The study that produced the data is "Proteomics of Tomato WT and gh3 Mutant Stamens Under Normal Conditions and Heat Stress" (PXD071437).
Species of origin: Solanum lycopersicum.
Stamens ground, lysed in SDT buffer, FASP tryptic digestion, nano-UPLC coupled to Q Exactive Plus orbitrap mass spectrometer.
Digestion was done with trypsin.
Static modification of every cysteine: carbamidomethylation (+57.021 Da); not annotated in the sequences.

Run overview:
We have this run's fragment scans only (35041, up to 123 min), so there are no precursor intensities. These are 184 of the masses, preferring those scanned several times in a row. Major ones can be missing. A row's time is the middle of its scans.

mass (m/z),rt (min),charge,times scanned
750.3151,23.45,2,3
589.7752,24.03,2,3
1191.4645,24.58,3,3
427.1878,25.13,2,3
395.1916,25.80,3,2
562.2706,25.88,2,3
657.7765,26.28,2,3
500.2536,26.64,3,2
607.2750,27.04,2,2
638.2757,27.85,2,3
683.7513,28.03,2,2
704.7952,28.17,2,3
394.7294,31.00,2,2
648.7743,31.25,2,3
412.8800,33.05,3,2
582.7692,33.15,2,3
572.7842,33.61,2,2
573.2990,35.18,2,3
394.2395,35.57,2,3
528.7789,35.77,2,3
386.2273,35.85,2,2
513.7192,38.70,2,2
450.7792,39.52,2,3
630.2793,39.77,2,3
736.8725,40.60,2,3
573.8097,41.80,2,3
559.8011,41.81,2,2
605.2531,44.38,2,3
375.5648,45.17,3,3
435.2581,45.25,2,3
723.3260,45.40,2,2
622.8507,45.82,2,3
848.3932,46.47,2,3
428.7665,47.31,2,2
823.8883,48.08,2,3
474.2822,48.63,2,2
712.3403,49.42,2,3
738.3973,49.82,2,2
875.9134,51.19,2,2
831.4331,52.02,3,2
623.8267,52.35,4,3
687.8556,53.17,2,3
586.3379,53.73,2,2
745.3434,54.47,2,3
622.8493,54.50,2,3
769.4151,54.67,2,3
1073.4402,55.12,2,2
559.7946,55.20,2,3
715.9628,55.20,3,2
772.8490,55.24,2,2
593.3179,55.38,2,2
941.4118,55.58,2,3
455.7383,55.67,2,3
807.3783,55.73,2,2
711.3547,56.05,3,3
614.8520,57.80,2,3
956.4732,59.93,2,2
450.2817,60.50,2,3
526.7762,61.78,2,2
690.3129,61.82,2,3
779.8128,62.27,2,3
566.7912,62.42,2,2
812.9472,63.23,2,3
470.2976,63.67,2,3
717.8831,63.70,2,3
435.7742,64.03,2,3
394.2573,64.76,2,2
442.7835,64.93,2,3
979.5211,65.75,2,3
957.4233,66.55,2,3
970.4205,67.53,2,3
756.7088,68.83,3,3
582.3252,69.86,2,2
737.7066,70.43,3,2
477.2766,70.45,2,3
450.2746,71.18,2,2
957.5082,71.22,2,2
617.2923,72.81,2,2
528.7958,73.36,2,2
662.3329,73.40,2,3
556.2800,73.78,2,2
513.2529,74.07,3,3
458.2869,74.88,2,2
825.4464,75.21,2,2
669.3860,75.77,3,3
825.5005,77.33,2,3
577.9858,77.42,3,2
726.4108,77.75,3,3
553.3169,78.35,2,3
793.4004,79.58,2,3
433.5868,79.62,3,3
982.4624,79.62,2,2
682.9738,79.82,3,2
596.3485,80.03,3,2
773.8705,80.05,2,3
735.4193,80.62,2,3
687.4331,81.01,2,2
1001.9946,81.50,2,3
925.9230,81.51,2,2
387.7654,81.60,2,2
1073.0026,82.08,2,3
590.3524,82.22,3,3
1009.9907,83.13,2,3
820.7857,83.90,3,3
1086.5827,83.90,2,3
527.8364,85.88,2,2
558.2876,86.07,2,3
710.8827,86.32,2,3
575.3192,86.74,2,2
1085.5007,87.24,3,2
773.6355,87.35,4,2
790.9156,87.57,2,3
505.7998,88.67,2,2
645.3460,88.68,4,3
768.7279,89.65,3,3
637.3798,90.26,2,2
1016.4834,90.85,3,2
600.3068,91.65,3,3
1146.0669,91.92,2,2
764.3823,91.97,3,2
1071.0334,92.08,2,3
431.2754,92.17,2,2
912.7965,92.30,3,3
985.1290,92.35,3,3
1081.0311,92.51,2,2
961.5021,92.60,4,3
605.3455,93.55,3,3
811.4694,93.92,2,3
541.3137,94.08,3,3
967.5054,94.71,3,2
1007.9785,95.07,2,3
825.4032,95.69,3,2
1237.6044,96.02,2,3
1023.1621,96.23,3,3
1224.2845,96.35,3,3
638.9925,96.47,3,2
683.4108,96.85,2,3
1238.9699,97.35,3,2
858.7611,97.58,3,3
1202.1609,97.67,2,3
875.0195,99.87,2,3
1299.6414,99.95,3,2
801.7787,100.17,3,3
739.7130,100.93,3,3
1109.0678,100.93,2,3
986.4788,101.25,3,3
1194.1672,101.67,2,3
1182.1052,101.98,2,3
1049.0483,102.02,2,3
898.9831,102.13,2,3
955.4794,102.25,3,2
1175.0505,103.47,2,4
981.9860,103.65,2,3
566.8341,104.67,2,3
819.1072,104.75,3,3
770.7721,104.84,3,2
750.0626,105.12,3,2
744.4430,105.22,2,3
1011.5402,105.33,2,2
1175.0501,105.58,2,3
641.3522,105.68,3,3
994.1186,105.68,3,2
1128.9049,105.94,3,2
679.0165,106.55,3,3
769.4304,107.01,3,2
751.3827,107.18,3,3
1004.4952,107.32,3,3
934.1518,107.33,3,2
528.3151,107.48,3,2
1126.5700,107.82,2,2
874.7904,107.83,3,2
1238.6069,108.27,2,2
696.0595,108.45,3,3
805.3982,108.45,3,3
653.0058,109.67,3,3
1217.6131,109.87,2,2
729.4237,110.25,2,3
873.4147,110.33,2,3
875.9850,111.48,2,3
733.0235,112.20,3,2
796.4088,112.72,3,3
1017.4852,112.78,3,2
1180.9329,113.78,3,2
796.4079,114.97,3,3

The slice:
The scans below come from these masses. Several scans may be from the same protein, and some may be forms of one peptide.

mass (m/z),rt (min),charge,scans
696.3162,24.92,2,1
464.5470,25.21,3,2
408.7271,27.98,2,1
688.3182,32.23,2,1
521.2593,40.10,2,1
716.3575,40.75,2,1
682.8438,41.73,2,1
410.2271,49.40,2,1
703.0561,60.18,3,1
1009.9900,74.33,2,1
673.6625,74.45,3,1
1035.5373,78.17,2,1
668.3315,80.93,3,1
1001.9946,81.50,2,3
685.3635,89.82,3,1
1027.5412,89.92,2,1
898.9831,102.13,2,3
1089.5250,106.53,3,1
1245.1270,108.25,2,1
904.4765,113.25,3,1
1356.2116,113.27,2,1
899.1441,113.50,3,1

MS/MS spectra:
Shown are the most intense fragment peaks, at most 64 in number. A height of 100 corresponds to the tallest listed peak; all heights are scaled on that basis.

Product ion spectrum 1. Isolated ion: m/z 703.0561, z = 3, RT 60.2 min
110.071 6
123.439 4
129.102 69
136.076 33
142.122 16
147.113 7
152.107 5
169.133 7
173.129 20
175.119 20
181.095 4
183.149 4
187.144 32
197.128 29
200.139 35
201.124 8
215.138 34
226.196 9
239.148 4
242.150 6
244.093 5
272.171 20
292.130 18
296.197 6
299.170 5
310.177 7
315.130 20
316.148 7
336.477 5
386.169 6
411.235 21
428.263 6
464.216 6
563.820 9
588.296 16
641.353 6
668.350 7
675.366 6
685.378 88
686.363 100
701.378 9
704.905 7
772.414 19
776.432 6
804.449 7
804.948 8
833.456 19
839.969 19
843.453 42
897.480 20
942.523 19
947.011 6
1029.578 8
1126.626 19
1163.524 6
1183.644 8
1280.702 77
Peak identities:
* 147.113 = y1 +K
* 310.177 = y2 +Y
* 776.432 = y7
* 833.456 = y8 +G
* 1029.578 = y10 +PV
* 1126.626 = y11 +P
* 563.820 = y11^2
* 1183.644 = y12 +G
* 1280.702 = y13 +P
* 704.905 = y14^2 +K
* 804.449 = y17^2 +GAA
* 839.969 = y18^2 +A
* 897.480 = y19^2 +D
* 947.011 = y20^2 +V
* 215.138 = b2 +LT
* 129.102 = y1-H2O
* 197.128 = b2-H2O
* 296.197 = b3-H2O
* 187.144 = a2
* 242.150 = internal ALG
* 244.093 = internal DAG
* 299.170 = internal LGQ
* 315.130 = internal DAGA
* 316.148 = internal TVD
* 136.076 = imm Y
* 804.948 = y17^2 iso1
Top candidate: LTVDAGAAKPGPPVGPALGQYK
Certainty: 99%
Could also be: none in contention

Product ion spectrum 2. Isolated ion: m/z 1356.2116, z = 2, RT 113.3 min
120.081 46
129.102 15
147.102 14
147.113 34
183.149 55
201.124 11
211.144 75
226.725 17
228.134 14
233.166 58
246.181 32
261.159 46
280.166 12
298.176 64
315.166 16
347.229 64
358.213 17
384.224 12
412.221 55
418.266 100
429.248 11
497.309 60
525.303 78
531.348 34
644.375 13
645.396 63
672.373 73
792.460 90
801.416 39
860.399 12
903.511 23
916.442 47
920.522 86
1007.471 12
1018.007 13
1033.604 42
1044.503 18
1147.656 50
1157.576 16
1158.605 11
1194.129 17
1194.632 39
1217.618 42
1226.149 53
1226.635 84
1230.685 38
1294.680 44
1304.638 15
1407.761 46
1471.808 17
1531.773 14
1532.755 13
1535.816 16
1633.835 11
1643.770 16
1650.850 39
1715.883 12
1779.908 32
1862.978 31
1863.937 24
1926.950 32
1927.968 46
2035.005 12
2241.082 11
Peak identities:
* 147.113 = y1 +K
* 246.181 = y2 +V
* 347.229 = y3 +T
* 418.266 = y4 +A
* 531.348 = y5 +I
* 645.396 = y6 +N
* 792.460 = y7 +F
* 920.522 = y8 +Q
* 1033.604 = y9 +L
* 1147.656 = y10 +N
* 1294.680 = y11 +M(+15.99)
* 1407.761 = y12 +L
* 1535.816 = y13 +Q
* 1650.850 = y14 +D
* 1779.908 = y15 +E
* 1926.950 = y16 +F
* 1226.149 = y22^2
* 261.159 = b2 +FI
* 358.213 = b3 +P
* 672.373 = b7
* 1304.638 = b12
* 129.102 = y1-H2O
* 1230.685 = y11-CH4SO
* 1633.835 = y14-NH3
* 1194.129 = y22-CH4SO^2
* 1217.618 = y22-NH3^2
* 233.166 = a2
* 644.375 = a7
* 183.149 = internal IP-CO
* 201.124 = internal LS
* 211.144 = internal IP
* 228.134 = internal NL
* 280.166 = internal PLS-H2O
* 298.176 = internal PLS
* 315.166 = internal LSGG
* 412.221 = internal PLSGG
* 525.303 = internal PLSGGI
* 120.081 = imm F
* 1194.632 = y22-CH4SO^2 iso1
* 1927.968 = y16 iso1
Top candidate: FIPLSGGIFEDQLM(+15.99)NLQFNIATVK
Certainty: 99%
Could also be: none in contention

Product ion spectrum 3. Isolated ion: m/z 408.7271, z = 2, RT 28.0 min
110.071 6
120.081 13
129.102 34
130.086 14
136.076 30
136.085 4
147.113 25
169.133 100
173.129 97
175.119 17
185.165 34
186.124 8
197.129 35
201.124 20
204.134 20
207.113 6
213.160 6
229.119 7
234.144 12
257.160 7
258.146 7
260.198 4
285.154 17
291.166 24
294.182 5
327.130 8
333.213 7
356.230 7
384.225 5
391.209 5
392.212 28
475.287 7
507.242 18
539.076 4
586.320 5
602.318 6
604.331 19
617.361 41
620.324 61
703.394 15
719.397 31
Peak identities:
* 147.113 = y1 +K
* 204.134 = y2 +G
* 291.166 = y3 +S
* 392.212 = y4 +T
* 507.242 = y5 +D
* 620.324 = y6 +L
* 719.397 = y7 +V
* 197.129 = b2 +PV
* 129.102 = y1-H2O
* 130.086 = y1-NH3
* 186.124 = y2-H2O
* 602.318 = y6-H2O
* 169.133 = a2
* 185.165 = internal VL-CO
* 201.124 = internal LD-CO
* 213.160 = internal VL
* 229.119 = internal LD
Top candidate: PVLDTSGK
Certainty: 99%
Could also be: none in contention

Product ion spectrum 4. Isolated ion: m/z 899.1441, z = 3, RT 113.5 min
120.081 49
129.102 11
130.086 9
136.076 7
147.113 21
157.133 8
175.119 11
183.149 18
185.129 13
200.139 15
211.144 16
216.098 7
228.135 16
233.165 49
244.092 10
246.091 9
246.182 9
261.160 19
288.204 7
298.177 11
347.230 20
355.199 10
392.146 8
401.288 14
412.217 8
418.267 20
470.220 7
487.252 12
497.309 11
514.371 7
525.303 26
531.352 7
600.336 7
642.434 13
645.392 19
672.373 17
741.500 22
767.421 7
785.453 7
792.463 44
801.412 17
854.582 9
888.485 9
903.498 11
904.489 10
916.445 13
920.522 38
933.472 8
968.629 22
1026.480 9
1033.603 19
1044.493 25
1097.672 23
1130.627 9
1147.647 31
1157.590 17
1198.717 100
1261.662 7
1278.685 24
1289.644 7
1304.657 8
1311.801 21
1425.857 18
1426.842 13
Relative to scan 2, this peptide measures about 16.00 Da lighter. Recurring here: that scan's y3, y4, y5, y6, y7, y8, y9 and y10. Moved by the same mass: scan 2's y11 to 1278.685.
Peak identities:
* 147.113 = y1 +K
* 246.182 = y2 +V
* 347.230 = y3 +T
* 418.267 = y4 +A
* 531.352 = y5 +I
* 645.392 = y6 +N
* 792.463 = y7 +F
* 920.522 = y8 +Q
* 1033.603 = y9 +L
* 1147.647 = y10 +N
* 1278.685 = y11 +M
* 261.160 = b2 +FI
* 672.373 = b7
* 785.453 = b8 +I
* 1304.657 = b12
* 129.102 = y1-H2O
* 130.086 = y1-NH3
* 903.498 = y8-NH3
* 1130.627 = y10-NH3
* 1261.662 = y11-NH3
* 233.165 = a2
* 157.133 = internal IA-CO
* 183.149 = internal IP-CO
* 185.129 = internal IA
* 200.139 = internal NL-CO
* 211.144 = internal IP
* 216.098 = internal DQ-CO
* 228.135 = internal NL
* 244.092 = internal DQ
* 246.091 = internal MN
* 298.177 = internal PLS
* 355.199 = internal PLSG
* 392.146 = internal FED
* 412.217 = internal PLSGG
* 525.303 = internal PLSGGI
* 120.081 = imm F
Top candidate: FIPLSGGIFEDQLMNLQFNIATVK
Certainty: 99%
Could also be: none in contention

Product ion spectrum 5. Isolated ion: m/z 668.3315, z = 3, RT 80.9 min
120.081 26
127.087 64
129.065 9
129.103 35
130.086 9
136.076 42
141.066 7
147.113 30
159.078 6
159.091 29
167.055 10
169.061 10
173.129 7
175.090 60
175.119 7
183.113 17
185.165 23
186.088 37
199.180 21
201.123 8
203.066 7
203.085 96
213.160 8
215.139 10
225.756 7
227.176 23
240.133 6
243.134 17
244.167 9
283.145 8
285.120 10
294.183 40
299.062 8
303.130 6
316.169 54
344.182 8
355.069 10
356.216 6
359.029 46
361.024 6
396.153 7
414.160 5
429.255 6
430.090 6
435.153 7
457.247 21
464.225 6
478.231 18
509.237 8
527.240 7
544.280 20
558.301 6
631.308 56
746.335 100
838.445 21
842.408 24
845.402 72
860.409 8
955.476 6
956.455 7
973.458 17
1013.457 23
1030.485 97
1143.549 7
Peak identities:
* 147.113 = y1 +K
* 294.183 = y2 +F
* 457.247 = y3 +Y
* 544.280 = y4 +S
* 631.308 = y5 +S
* 746.335 = y6 +D
* 845.402 = y7 +V
* 973.458 = y8 +Q
* 1030.485 = y9 +G
* 1143.549 = y10 +I
* 203.085 = b2 +AM
* 316.169 = b3 +L
* 429.255 = b4 +L
* 558.301 = b5 +E
* 860.409 = b9
* 129.103 = y1-H2O
* 130.086 = y1-NH3
* 527.240 = y4-NH3
* 956.455 = y8-NH3
* 478.231 = y8-H2O^2
* 1013.457 = y9-NH3
* 842.408 = b9-H2O
* 955.476 = b10-H2O
* 175.090 = a2
* 141.066 = internal TG-H2O
* 159.078 = internal TG
* 173.129 = internal SI-CO
* 183.113 = internal SI-H2O
* 186.088 = internal GQ
* 199.180 = internal LL-CO
* 201.123 = internal SI
* 203.066 = internal DS
* 215.139 = internal LE-CO
* 227.176 = internal LL
* 243.134 = internal LE
* 303.130 = internal TGGS
* 344.182 = internal LET
* 356.216 = internal LLE
* 120.081 = imm F
* 136.076 = imm Y
Top candidate: AMLLETGGSIGQVDSSYFK
Certainty: 99%
Could also be: none in contention

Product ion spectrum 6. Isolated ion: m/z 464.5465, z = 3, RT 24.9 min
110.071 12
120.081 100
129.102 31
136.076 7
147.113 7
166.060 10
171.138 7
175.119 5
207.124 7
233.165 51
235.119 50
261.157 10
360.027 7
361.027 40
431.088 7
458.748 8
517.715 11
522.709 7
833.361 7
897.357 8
Peak identities:
* 147.113 = y1 +K
* 897.357 = y8
* 517.715 = y9^2 +H
* 261.157 = b2 +FI
* 129.102 = y1-H2O
* 833.361 = y8-CH4SO
* 233.165 = a2
* 207.124 = internal PH-CO
* 235.119 = internal PH
* 110.071 = imm H
* 120.081 = imm F
Top candidate: FIPHSEGM(+15.99)SENK
Certainty: 90%
Could also be: none in contention

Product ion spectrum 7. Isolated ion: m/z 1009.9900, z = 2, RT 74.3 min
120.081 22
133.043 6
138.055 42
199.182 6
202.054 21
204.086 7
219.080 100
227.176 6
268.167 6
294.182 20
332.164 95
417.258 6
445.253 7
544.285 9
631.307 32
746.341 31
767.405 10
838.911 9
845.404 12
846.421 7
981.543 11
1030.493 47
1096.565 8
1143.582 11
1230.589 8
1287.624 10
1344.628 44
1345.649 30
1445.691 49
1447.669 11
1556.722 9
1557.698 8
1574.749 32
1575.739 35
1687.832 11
Against scan 5, the neutral mass is about 15.99 Da heavier. Recurring here: that scan's y2, y4, y5, y6, y7 and y9. Moved by the same mass: that scan's b2 to 219.080, b3 to 332.164, b4 to 445.253.
Peak identities:
* 294.182 = y2 +FK
* 544.285 = y4 +SY
* 631.307 = y5 +S
* 746.341 = y6 +D
* 845.404 = y7 +V
* 1030.493 = y9 +GQ
* 1143.582 = y10 +I
* 1230.589 = y11 +S
* 1287.624 = y12 +G
* 1344.628 = y13 +G
* 1445.691 = y14 +T
* 1574.749 = y15 +E
* 1687.832 = y16 +L
* 219.080 = b2 +AM(+15.99)
* 332.164 = b3 +L
* 445.253 = b4 +L
* 1556.722 = y15-H2O
* 1557.698 = y15-NH3
* 268.167 = b3-CH4SO
* 417.258 = a4
* 199.182 = internal LL-CO
* 227.176 = internal LL
* 120.081 = imm F
Top candidate: AM(+15.99)LLETGGSIGQVDSSYFK
Certainty: 99%
Could also be: none in contention

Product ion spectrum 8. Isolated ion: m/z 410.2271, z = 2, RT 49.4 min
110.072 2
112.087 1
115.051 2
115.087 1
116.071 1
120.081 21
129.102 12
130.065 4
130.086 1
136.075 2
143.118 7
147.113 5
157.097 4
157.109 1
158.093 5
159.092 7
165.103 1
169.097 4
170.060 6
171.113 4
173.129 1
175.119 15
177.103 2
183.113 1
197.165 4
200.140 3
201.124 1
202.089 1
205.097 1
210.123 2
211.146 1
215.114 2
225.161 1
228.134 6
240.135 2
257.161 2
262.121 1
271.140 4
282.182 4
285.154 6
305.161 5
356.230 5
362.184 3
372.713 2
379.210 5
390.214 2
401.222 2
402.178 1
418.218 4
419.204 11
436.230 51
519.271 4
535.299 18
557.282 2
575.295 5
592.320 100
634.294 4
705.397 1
Peak identities:
* 175.119 = y1 +R
* 379.210 = y3 +GF
* 436.230 = y4 +G
* 535.299 = y5 +V
* 592.320 = y6 +G
* 705.397 = y7 +I
* 115.051 = b2 +GG
* 228.134 = b3 +I
* 285.154 = b4 +G
* 157.109 = y1-H2O
* 158.093 = y1-NH3
* 305.161 = y2-NH3
* 362.184 = y3-NH3
* 418.218 = y4-H2O
* 419.204 = y4-NH3
* 575.295 = y6-NH3
* 210.123 = b3-H2O
* 200.140 = a3
* 257.161 = a4
* 401.222 = precursor-H2O^2
* 129.102 = internal GV-CO
* 143.118 = internal GI-CO
* 157.097 = internal GV
* 171.113 = internal GI
* 177.103 = internal GF-CO
* 205.097 = internal GF
* 262.121 = internal GGF
* 271.140 = internal GVGG
* 112.087 = imm R-NH3
* 120.081 = imm F
Top candidate: GGIGVGGFR
Certainty: 99%
Could also be: none in contention

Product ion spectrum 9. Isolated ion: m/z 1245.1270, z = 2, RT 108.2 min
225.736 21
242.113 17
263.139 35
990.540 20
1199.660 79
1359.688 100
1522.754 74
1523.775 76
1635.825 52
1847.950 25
Peak identities:
* 263.139 = y2 +PF
* 1199.660 = y10
* 1359.688 = y11 +C
* 1522.754 = y12 +Y
* 1635.825 = y13 +L
* 242.113 = b3-H2O
Top candidate: ASTFGYNLLYCPITRPVLCPF
Certainty: 90%
Could also be: none in contention

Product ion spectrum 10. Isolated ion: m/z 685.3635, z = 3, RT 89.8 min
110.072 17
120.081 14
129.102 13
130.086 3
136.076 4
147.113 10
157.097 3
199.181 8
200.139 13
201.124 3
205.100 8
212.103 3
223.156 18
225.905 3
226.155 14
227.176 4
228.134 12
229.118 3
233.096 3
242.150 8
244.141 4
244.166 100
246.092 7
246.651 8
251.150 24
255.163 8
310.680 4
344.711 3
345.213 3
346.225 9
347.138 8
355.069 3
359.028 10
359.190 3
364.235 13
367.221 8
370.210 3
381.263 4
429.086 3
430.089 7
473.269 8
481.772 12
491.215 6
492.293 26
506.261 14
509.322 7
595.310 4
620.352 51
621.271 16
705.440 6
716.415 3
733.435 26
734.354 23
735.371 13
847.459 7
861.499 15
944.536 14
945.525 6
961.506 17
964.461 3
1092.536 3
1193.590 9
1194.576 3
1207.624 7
Peak identities:
* 147.113 = y1 +K
* 244.166 = y2 +P
* 359.190 = y3 +D
* 506.261 = y4 +F
* 847.459 = y7 +IID
* 961.506 = y8 +N
* 1092.536 = y9 +M
* 1193.590 = y10 +T
* 251.150 = b2 +HI
* 364.235 = b3 +L
* 492.293 = b4 +Q
* 246.651 = b4^2
* 620.352 = b5 +Q
* 310.680 = b5^2
* 733.435 = b6 +L
* 367.221 = b6^2
* 861.499 = b7 +Q
* 481.772 = b8^2 +T
* 1207.624 = b10 +MN
* 129.102 = y1-H2O
* 130.086 = y1-NH3
* 226.155 = y2-H2O
* 346.225 = b3-H2O
* 716.415 = b6-NH3
* 944.536 = b8-H2O
* 945.525 = b8-NH3
* 595.310 = b10-H2O^2
* 223.156 = a2
* 705.440 = a6
* 199.181 = internal IL-CO
* 200.139 = internal NI-CO
* 201.124 = internal ID-CO
* 205.100 = internal TM-CO
* 227.176 = internal IL
* 228.134 = internal NI
* 229.118 = internal ID
* 233.096 = internal TM
* 242.150 = internal LQ
* 246.092 = internal MN
* 347.138 = internal TMN
* 370.210 = internal LQQ
* 491.215 = internal IDFD
* 110.072 = imm H
* 120.081 = imm F
Top candidate: HILQQLQTMNIIDFDPK
Certainty: 99%
Could also be: none in contention

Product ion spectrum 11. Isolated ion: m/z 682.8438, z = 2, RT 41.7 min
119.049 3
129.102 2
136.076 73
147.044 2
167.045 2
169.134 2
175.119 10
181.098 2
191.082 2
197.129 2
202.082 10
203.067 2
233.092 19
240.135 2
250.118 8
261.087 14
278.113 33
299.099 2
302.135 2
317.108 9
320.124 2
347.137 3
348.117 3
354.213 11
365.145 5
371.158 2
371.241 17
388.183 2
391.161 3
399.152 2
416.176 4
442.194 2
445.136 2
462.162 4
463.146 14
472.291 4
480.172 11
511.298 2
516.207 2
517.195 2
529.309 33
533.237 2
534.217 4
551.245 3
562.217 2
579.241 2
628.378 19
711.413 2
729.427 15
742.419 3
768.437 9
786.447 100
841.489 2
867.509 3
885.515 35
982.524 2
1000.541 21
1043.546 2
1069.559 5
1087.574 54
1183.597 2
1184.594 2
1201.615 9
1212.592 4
Peak identities:
* 175.119 = y1 +R
* 371.241 = y3 +PV
* 472.291 = y4 +T
* 529.309 = y5 +G
* 628.378 = y6 +V
* 729.427 = y7 +T
* 786.447 = y8 +G
* 885.515 = y9 +V
* 1000.541 = y10 +D
* 1087.574 = y11 +S
* 1201.615 = y12 +N
* 278.113 = b2 +YN
* 365.145 = b3 +S
* 480.172 = b4 +D
* 579.241 = b5 +V
* 354.213 = y3-NH3
* 511.298 = y5-H2O
* 711.413 = y7-H2O
* 768.437 = y8-H2O
* 867.509 = y9-H2O
* 982.524 = y10-H2O
* 1069.559 = y11-H2O
* 1183.597 = y12-H2O
* 1184.594 = y12-NH3
* 261.087 = b2-NH3
* 347.137 = b3-H2O
* 348.117 = b3-NH3
* 462.162 = b4-H2O
* 463.146 = b4-NH3
* 562.217 = b5-NH3
* 250.118 = a2
* 551.245 = a5
* 169.134 = internal PV-CO
* 197.129 = internal PV
* 202.082 = internal NS
* 203.067 = internal SD
* 299.099 = internal NSD-H2O
* 302.135 = internal SDV
* 317.108 = internal NSD
* 416.176 = internal NSDV
* 136.076 = imm Y
Top candidate: YNSDVGTVGTPVR
Certainty: 99%
Could also be: none in contention

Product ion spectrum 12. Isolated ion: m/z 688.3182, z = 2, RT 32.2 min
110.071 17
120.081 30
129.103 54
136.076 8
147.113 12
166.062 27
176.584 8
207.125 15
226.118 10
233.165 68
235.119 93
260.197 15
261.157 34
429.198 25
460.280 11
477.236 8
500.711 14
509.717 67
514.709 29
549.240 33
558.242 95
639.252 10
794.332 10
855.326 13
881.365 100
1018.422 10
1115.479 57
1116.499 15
Against scan 6, the neutral mass is about 16.00 Da lighter. The peaks in common include scan 6's b2 and y1. Moved by the same mass, divided by the ion's charge: that scan's y8 to 881.365, y9^2 to 509.717.
Peak identities:
* 147.113 = y1 +K
* 477.236 = y4 +SEN
* 794.332 = y7 +EGM
* 881.365 = y8 +S
* 1018.422 = y9 +H
* 509.717 = y9^2
* 261.157 = b2 +FI
* 1115.479 = b10
* 558.242 = b10^2
* 129.103 = y1-H2O
* 500.711 = y9-H2O^2
* 549.240 = b10-H2O^2
* 233.165 = a2
* 207.125 = internal PH-CO
* 235.119 = internal PH
* 639.252 = internal PHSEGM
* 110.071 = imm H
* 120.081 = imm F
Top candidate: FIPHSEGMSENK
Certainty: 99%
Could also be: none in contention

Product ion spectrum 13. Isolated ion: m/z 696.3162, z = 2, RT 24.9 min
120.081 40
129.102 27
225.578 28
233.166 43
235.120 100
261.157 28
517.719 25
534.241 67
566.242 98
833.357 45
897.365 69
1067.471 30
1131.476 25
Same neutral mass as scan 6, at another charge and at about the same time. Shared peaks include scan 6's b2, y8 and y9^2.
Peak identities:
* 897.365 = y8
* 517.719 = y9^2 +H
* 261.157 = b2 +FI
* 1131.476 = b10
* 566.242 = b10^2
* 129.102 = y1-H2O
* 833.357 = y8-CH4SO
* 1067.471 = y10-CH4SO
* 233.166 = a2
* 235.120 = internal PH
* 120.081 = imm F
Top candidate: FIPHSEGM(+15.99)SENK
Certainty: 90%
Could also be: none in contention

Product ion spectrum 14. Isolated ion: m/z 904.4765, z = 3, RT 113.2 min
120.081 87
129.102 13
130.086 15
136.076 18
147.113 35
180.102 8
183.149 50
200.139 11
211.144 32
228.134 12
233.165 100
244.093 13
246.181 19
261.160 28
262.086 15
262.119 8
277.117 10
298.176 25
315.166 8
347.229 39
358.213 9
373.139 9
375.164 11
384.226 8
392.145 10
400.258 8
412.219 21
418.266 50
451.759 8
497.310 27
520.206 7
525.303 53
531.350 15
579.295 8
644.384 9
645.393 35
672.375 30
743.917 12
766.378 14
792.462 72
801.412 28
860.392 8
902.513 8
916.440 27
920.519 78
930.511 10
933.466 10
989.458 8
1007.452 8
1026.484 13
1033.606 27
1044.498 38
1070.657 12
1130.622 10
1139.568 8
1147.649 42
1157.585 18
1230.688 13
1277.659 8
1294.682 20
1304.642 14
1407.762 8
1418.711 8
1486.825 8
Same neutral mass as scan 2, at another charge and at about the same time. Recurring here: that scan's y5, y6, y7, y8, y9, y10, y11 and y12.
Peak identities:
* 147.113 = y1 +K
* 246.181 = y2 +V
* 347.229 = y3 +T
* 418.266 = y4 +A
* 531.350 = y5 +I
* 645.393 = y6 +N
* 792.462 = y7 +F
* 920.519 = y8 +Q
* 1033.606 = y9 +L
* 1147.649 = y10 +N
* 1294.682 = y11 +M(+15.99)
* 1407.762 = y12 +L
* 261.160 = b2 +FI
* 358.213 = b3 +P
* 672.375 = b7
* 1304.642 = b12
* 129.102 = y1-H2O
* 130.086 = y1-NH3
* 400.258 = y4-H2O
* 902.513 = y8-H2O
* 451.759 = y8-H2O^2
* 1130.622 = y10-NH3
* 1230.688 = y11-CH4SO
* 1277.659 = y11-NH3
* 233.165 = a2
* 183.149 = internal IP-CO
* 200.139 = internal NL-CO
* 211.144 = internal IP
* 228.134 = internal NL
* 244.093 = internal DQ
* 262.086 = internal M(+15.99)N
* 262.119 = internal FN
* 277.117 = internal FE
* 298.176 = internal PLS
* 315.166 = internal LSGG
* 392.145 = internal FED
* 412.219 = internal PLSGG
* 520.206 = internal FEDQ
* 525.303 = internal PLSGGI
* 120.081 = imm F
Top candidate: FIPLSGGIFEDQLM(+15.99)NLQFNIATVK
Certainty: 99%
Could also be: none in contention

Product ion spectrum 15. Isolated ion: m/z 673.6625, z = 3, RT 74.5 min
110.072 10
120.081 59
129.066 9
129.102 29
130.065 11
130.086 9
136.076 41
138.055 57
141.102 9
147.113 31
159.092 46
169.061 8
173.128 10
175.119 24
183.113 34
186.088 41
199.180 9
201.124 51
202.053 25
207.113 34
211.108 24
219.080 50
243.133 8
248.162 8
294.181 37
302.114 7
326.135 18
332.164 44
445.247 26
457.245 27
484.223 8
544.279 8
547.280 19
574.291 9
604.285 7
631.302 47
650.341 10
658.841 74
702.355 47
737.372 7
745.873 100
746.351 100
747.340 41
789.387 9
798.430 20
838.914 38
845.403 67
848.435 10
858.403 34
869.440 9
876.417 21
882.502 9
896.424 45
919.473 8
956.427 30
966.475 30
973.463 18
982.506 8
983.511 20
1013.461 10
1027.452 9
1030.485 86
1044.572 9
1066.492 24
Same neutral mass as scan 7, at another charge and at about the same time. Shared peaks include that scan's b2, b3, b4, y2, y4, y5, y7 and y9.
Peak identities:
* 147.113 = y1 +K
* 294.181 = y2 +F
* 457.245 = y3 +Y
* 544.279 = y4 +S
* 631.302 = y5 +S
* 845.403 = y7 +VD
* 973.463 = y8 +Q
* 1030.485 = y9 +G
* 219.080 = b2 +AM(+15.99)
* 332.164 = b3 +L
* 445.247 = b4 +L
* 574.291 = b5 +E
* 789.387 = b8 +TGG
* 876.417 = b9 +S
* 129.102 = y1-H2O
* 130.086 = y1-NH3
* 1013.461 = y9-NH3
* 858.403 = b9-H2O
* 120.081 = imm F
* 136.076 = imm Y
Top candidate: AM(+15.99)LLETGGSIGQVDSSYFK
Certainty: 99%
Could also be: none in contention

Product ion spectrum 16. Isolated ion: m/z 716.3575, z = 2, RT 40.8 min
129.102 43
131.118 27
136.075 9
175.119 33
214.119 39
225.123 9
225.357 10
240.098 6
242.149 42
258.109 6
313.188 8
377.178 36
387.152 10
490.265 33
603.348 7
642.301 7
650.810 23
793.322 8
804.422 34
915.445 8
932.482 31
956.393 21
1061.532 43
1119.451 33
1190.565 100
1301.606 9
Peak identities:
* 175.119 = y1 +R
* 377.178 = y3 +SD
* 490.265 = y4 +I
* 603.348 = y5 +I
* 804.422 = y7 +SN
* 932.482 = y8 +Q
* 1061.532 = y9 +E
* 1190.565 = y10 +E
* 242.149 = b2 +IQ
* 915.445 = y8-NH3
* 1301.606 = y11-NH3
* 650.810 = y11-H2O^2
* 225.123 = b2-NH3
* 240.098 = internal QE-H2O
* 258.109 = internal QE
* 387.152 = internal QEE
Top candidate: IQEEQSNIISDR
Certainty: 99%
Could also be: none in contention
Probably mixed in: VNVYYNEASCGR [z=2] - b2 214.119, b3 313.188, y7 793.322, y8 956.393, y9 1119.451

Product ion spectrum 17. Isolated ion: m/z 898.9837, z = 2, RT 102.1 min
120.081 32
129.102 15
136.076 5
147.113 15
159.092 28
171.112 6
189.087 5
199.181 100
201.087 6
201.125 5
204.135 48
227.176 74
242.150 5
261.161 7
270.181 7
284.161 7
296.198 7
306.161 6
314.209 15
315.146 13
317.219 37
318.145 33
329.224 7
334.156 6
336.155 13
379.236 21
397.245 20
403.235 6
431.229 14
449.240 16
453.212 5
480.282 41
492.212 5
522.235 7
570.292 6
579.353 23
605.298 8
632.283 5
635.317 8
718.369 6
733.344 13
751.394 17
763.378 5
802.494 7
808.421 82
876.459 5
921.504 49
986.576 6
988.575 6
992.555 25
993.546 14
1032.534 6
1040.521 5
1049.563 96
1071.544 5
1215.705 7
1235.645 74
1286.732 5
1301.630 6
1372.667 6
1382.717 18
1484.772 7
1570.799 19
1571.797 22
Peak identities:
* 147.113 = y1 +K
* 204.135 = y2 +G
* 317.219 = y3 +L
* 480.282 = y4 +Y
* 579.353 = y5 +V
* 751.394 = y7 +GD
* 808.421 = y8 +G
* 921.504 = y9 +L
* 1049.563 = y11 +GA
* 1235.645 = y12 +W
* 1382.717 = y13 +F
* 1570.799 = y15 +ST
* 227.176 = b2 +II
* 314.209 = b3 +S
* 876.459 = b8
* 129.102 = y1-H2O
* 1032.534 = y11-NH3
* 296.198 = b3-H2O
* 397.245 = b4-H2O
* 199.181 = a2
* 171.112 = internal LG
* 189.087 = internal ST
* 201.125 = internal IS
* 242.150 = internal GAL
* 306.161 = internal FW-CO
* 315.146 = internal WGA
* 318.145 = internal STF-H2O
* 334.156 = internal FW
* 336.155 = internal STF
* 449.240 = internal ISTF
* 522.235 = internal STFW
* 120.081 = imm F
* 136.076 = imm Y
* 159.092 = imm W
* 1571.797 = y15 iso1
Top candidate: IISTFWGALGGDVYLGK
Certainty: 99%
Could also be: none in contention

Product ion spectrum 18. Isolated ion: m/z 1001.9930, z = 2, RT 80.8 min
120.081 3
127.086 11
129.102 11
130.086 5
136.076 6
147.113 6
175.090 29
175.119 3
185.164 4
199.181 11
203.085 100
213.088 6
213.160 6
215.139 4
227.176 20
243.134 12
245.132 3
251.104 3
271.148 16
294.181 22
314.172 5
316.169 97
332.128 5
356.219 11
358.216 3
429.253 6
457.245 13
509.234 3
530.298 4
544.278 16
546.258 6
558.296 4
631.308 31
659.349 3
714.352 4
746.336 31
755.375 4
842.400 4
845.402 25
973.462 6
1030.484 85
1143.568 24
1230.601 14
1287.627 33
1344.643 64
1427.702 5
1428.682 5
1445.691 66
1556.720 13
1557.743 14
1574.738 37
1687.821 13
Same neutral mass as scan 5, in a different charge state and at about the same time. The peaks in common include scan 5's y3, y4, y5, y6, y7, y8, y9 and y10.
Peak identities:
* 147.113 = y1 +K
* 294.181 = y2 +F
* 457.245 = y3 +Y
* 544.278 = y4 +S
* 631.308 = y5 +S
* 746.336 = y6 +D
* 845.402 = y7 +V
* 973.462 = y8 +Q
* 1030.484 = y9 +G
* 1143.568 = y10 +I
* 1230.601 = y11 +S
* 1287.627 = y12 +G
* 1344.643 = y13 +G
* 1445.691 = y14 +T
* 1574.738 = y15 +E
* 1687.821 = y16 +L
* 203.085 = b2 +AM
* 316.169 = b3 +L
* 429.253 = b4 +L
* 558.296 = b5 +E
* 659.349 = b6 +T
* 129.102 = y1-H2O
* 130.086 = y1-NH3
* 1556.720 = y15-H2O
* 755.375 = b8-H2O
* 842.400 = b9-H2O
* 175.090 = a2
* 530.298 = a5
* 199.181 = internal LL-CO
* 215.139 = internal LE-CO
* 227.176 = internal LL
* 243.134 = internal LE
* 245.132 = internal ML
* 251.104 = internal SY
* 356.219 = internal LLE
* 358.216 = internal MLL
* 120.081 = imm F
* 136.076 = imm Y
Top candidate: AMLLETGGSIGQVDSSYFK
Certainty: 99%
Could also be: none in contention

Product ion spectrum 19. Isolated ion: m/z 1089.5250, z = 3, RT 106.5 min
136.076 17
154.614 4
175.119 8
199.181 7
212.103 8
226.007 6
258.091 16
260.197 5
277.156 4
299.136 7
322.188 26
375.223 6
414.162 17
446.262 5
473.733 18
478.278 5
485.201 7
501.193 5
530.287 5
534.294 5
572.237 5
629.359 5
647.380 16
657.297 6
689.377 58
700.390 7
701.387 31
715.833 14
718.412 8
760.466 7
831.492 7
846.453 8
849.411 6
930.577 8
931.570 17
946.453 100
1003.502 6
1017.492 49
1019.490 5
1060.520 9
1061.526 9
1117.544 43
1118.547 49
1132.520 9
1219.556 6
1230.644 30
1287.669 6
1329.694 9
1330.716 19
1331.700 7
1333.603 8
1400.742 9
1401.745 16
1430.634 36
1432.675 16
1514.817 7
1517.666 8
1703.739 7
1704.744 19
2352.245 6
Peak identities:
* 175.119 = y1 +R
* 322.188 = y2 +F
* 478.278 = y4 +GV
* 689.377 = y6 +PN
* 849.411 = y7 +C
* 946.453 = y8 +P
* 473.733 = y8^2
* 1017.492 = y9 +A
* 1132.520 = y10 +D
* 1219.556 = y11 +S
* 1333.603 = y12 +N
* 1430.634 = y13 +P
* 715.833 = y13^2
* 1517.666 = y14 +S
* 1703.739 = y16 +GE
* 846.453 = b8
* 1287.669 = b13
* 1432.675 = y27-H2O^2
* 700.390 = b6-H2O
* 199.181 = a2
* 212.103 = internal PN
* 258.091 = internal PC
* 277.156 = internal YL
* 299.136 = internal SPN
* 414.162 = internal PNSD
* 485.201 = internal PNSDA
* 136.076 = imm Y
Top candidate: IISAFWGALGGDVYLGESPNSDAPCPNGVFR
Certainty: 99%
Could also be: none in contention

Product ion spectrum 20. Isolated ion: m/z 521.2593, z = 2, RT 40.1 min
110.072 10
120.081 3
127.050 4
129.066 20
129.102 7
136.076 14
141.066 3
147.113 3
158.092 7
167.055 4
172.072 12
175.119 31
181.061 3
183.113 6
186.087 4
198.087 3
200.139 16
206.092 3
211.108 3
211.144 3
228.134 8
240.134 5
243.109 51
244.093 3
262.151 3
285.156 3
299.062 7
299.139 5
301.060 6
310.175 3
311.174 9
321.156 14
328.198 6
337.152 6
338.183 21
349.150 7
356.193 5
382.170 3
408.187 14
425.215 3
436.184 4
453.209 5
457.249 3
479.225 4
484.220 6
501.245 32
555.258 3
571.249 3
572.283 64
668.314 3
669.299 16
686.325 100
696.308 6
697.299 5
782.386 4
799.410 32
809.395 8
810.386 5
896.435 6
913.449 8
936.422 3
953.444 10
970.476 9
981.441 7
Peak identities:
* 175.119 = y1 +R
* 338.183 = y2 +Y
* 501.245 = y3 +Y
* 572.283 = y4 +A
* 686.325 = y5 +N
* 799.410 = y6 +L
* 913.449 = y7 +N
* 970.476 = y8 +G
* 129.066 = b2 +AG
* 243.109 = b3 +N
* 356.193 = b4 +L
* 158.092 = y1-NH3
* 321.156 = y2-NH3
* 484.220 = y3-NH3
* 555.258 = y4-NH3
* 669.299 = y5-NH3
* 782.386 = y6-NH3
* 953.444 = y8-NH3
* 453.209 = b5-NH3
* 328.198 = a4
* 172.072 = internal GN
* 186.087 = internal NA
* 200.139 = internal NL-CO
* 228.134 = internal NL
* 285.156 = internal GNL
* 349.150 = internal NAY
* 136.076 = imm Y
Top candidate: AGNLNAYYR
Certainty: 99%
Could also be: none in contention

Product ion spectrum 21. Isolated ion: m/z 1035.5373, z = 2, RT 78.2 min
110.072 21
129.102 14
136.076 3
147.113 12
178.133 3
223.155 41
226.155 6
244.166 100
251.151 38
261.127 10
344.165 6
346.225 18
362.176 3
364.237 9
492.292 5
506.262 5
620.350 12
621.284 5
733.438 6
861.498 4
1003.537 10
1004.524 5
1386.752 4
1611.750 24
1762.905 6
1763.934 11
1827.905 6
Compared with scan 10, the neutral mass is about 15.99 Da heavier. Recurring here: that scan's b3, b4, b5, b6, b7, y1, y2 and y4.
Peak identities:
* 147.113 = y1 +K
* 244.166 = y2 +P
* 506.262 = y4 +FD
* 621.284 = y5 +D
* 251.151 = b2 +HI
* 364.237 = b3 +L
* 492.292 = b4 +Q
* 620.350 = b5 +Q
* 733.438 = b6 +L
* 861.498 = b7 +Q
* 129.102 = y1-H2O
* 226.155 = y2-H2O
* 346.225 = b3-H2O
* 1762.905 = b15-CH4SO
* 223.155 = a2
* 1003.537 = precursor-CH4SO^2
* 110.072 = imm H
Top candidate: HILQQLQTM(+15.99)NIIDFDPK
Certainty: 99%
Could also be: none in contention

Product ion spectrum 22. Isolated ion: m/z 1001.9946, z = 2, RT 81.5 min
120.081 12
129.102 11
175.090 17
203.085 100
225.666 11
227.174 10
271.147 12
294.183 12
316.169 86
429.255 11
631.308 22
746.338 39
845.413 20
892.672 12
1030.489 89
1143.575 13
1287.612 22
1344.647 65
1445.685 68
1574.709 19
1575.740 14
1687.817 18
Same neutral mass as scan 5, at another charge. Shared peaks include that scan's b2, b3, b4, y2, y5, y6, y7 and y9.
Peak identities:
* 294.183 = y2 +FK
* 631.308 = y5 +SSY
* 746.338 = y6 +D
* 845.413 = y7 +V
* 1030.489 = y9 +GQ
* 1143.575 = y10 +I
* 1287.612 = y12 +GS
* 1344.647 = y13 +G
* 1445.685 = y14 +T
* 1574.709 = y15 +E
* 1687.817 = y16 +L
* 203.085 = b2 +AM
* 316.169 = b3 +L
* 429.255 = b4 +L
* 129.102 = y1-H2O
* 175.090 = a2
* 227.174 = internal LL
* 120.081 = imm F
Top candidate: AMLLETGGSIGQVDSSYFK
Certainty: 99%
Could also be: none in contention

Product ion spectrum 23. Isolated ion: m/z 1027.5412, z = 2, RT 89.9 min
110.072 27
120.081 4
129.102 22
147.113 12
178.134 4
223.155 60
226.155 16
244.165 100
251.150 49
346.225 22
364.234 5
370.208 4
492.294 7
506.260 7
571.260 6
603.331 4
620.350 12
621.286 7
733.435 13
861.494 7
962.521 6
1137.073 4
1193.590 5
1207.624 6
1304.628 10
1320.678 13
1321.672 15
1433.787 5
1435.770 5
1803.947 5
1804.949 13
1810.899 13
Same neutral mass as scan 10, at another charge and at about the same time. Shared peaks include that scan's b5, b6, b7, b10, y1, y2, y4 and y10.
Peak identities:
* 147.113 = y1 +K
* 244.165 = y2 +P
* 506.260 = y4 +FD
* 621.286 = y5 +D
* 1193.590 = y10
* 251.150 = b2 +HI
* 364.234 = b3 +L
* 492.294 = b4 +Q
* 620.350 = b5 +Q
* 733.435 = b6 +L
* 861.494 = b7 +Q
* 1207.624 = b10 +TMN
* 1433.787 = b12 +II
* 1810.899 = b15 +DFD
* 129.102 = y1-H2O
* 226.155 = y2-H2O
* 1304.628 = y11-NH3
* 346.225 = b3-H2O
* 603.331 = b5-NH3
* 223.155 = a2
* 370.208 = internal LQQ
* 110.072 = imm H
* 120.081 = imm F
Top candidate: HILQQLQTMNIIDFDPK
Certainty: 99%
Could also be: none in contention

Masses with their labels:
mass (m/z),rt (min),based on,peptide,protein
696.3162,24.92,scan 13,FIPHSEGM(+15.99)SENK,Uncharacterized protein (A0A3Q7FP33)
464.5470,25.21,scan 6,FIPHSEGM(+15.99)SENK,Uncharacterized protein (A0A3Q7FP33)
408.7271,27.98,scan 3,PVLDTSGK,Uncharacterized protein (A0A3Q7FP33)
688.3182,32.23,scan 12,FIPHSEGMSENK,Uncharacterized protein (A0A3Q7FP33)
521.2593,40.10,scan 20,AGNLNAYYR,Uncharacterized protein (A0A3Q7FP33)
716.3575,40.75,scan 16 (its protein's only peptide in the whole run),IQEEQSNIISDR,OTU domain-containing protein (A0A3Q7GWY7) (rests on one peptide)
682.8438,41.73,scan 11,YNSDVGTVGTPVR,Uncharacterized protein (A0A3Q7FP33)
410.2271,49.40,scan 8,GGIGVGGFR,40S ribosomal protein S19 (A0A3Q7FTS1)
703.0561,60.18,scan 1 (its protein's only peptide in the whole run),LTVDAGAAKPGPPVGPALGQYK,Large ribosomal subunit protein uL11m (A0A3Q7F624) (rests on one peptide)
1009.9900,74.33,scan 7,AM(+15.99)LLETGGSIGQVDSSYFK,Uncharacterized protein (A0A3Q7FP33)
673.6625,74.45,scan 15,AM(+15.99)LLETGGSIGQVDSSYFK,Uncharacterized protein (A0A3Q7FP33)
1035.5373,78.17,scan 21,HILQQLQTM(+15.99)NIIDFDPK,40S ribosomal protein S19 (A0A3Q7FTS1)
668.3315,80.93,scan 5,AMLLETGGSIGQVDSSYFK,Uncharacterized protein (A0A3Q7FP33)
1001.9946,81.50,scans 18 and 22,AMLLETGGSIGQVDSSYFK,Uncharacterized protein (A0A3Q7FP33)
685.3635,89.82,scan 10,HILQQLQTMNIIDFDPK,40S ribosomal protein S19 (A0A3Q7FTS1)
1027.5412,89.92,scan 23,HILQQLQTMNIIDFDPK,40S ribosomal protein S19 (A0A3Q7FTS1)
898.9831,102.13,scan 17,IISTFWGALGGDVYLGK,Uncharacterized protein (A0A3Q7FP33)
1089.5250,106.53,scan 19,IISAFWGALGGDVYLGESPNSDAPCPNGVFR,Uncharacterized protein (A0A3Q7FP33)
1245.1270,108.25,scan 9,ASTFGYNLLYCPITRPVLCPF,Uncharacterized protein (A0A3Q7FP33)
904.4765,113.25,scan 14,FIPLSGGIFEDQLM(+15.99)NLQFNIATVK,Uncharacterized protein (A0A3Q7FP33)
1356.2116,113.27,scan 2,FIPLSGGIFEDQLM(+15.99)NLQFNIATVK,Uncharacterized protein (A0A3Q7FP33)
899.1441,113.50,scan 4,FIPLSGGIFEDQLMNLQFNIATVK,Uncharacterized protein (A0A3Q7FP33)

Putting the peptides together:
- Scans 2, 3, 4, 5, 6, 7, 9, 11, 12, 13, 14, 15, 17, 18, 19, 20 and 22: 9 peptides of Uncharacterized protein (A0A3Q7FP33). These scans cover residues 55-71, 86-122, 132-159, 163-183, 205-212, 222-252 and 266-277 of its 384 residues.
- Scans 8, 10, 21 and 23: 2 peptides of 40S ribosomal protein S19 (LOC101249905, A0A3Q7FTS1). These scans cover residues 69-77 and 103-119 of its 143 residues.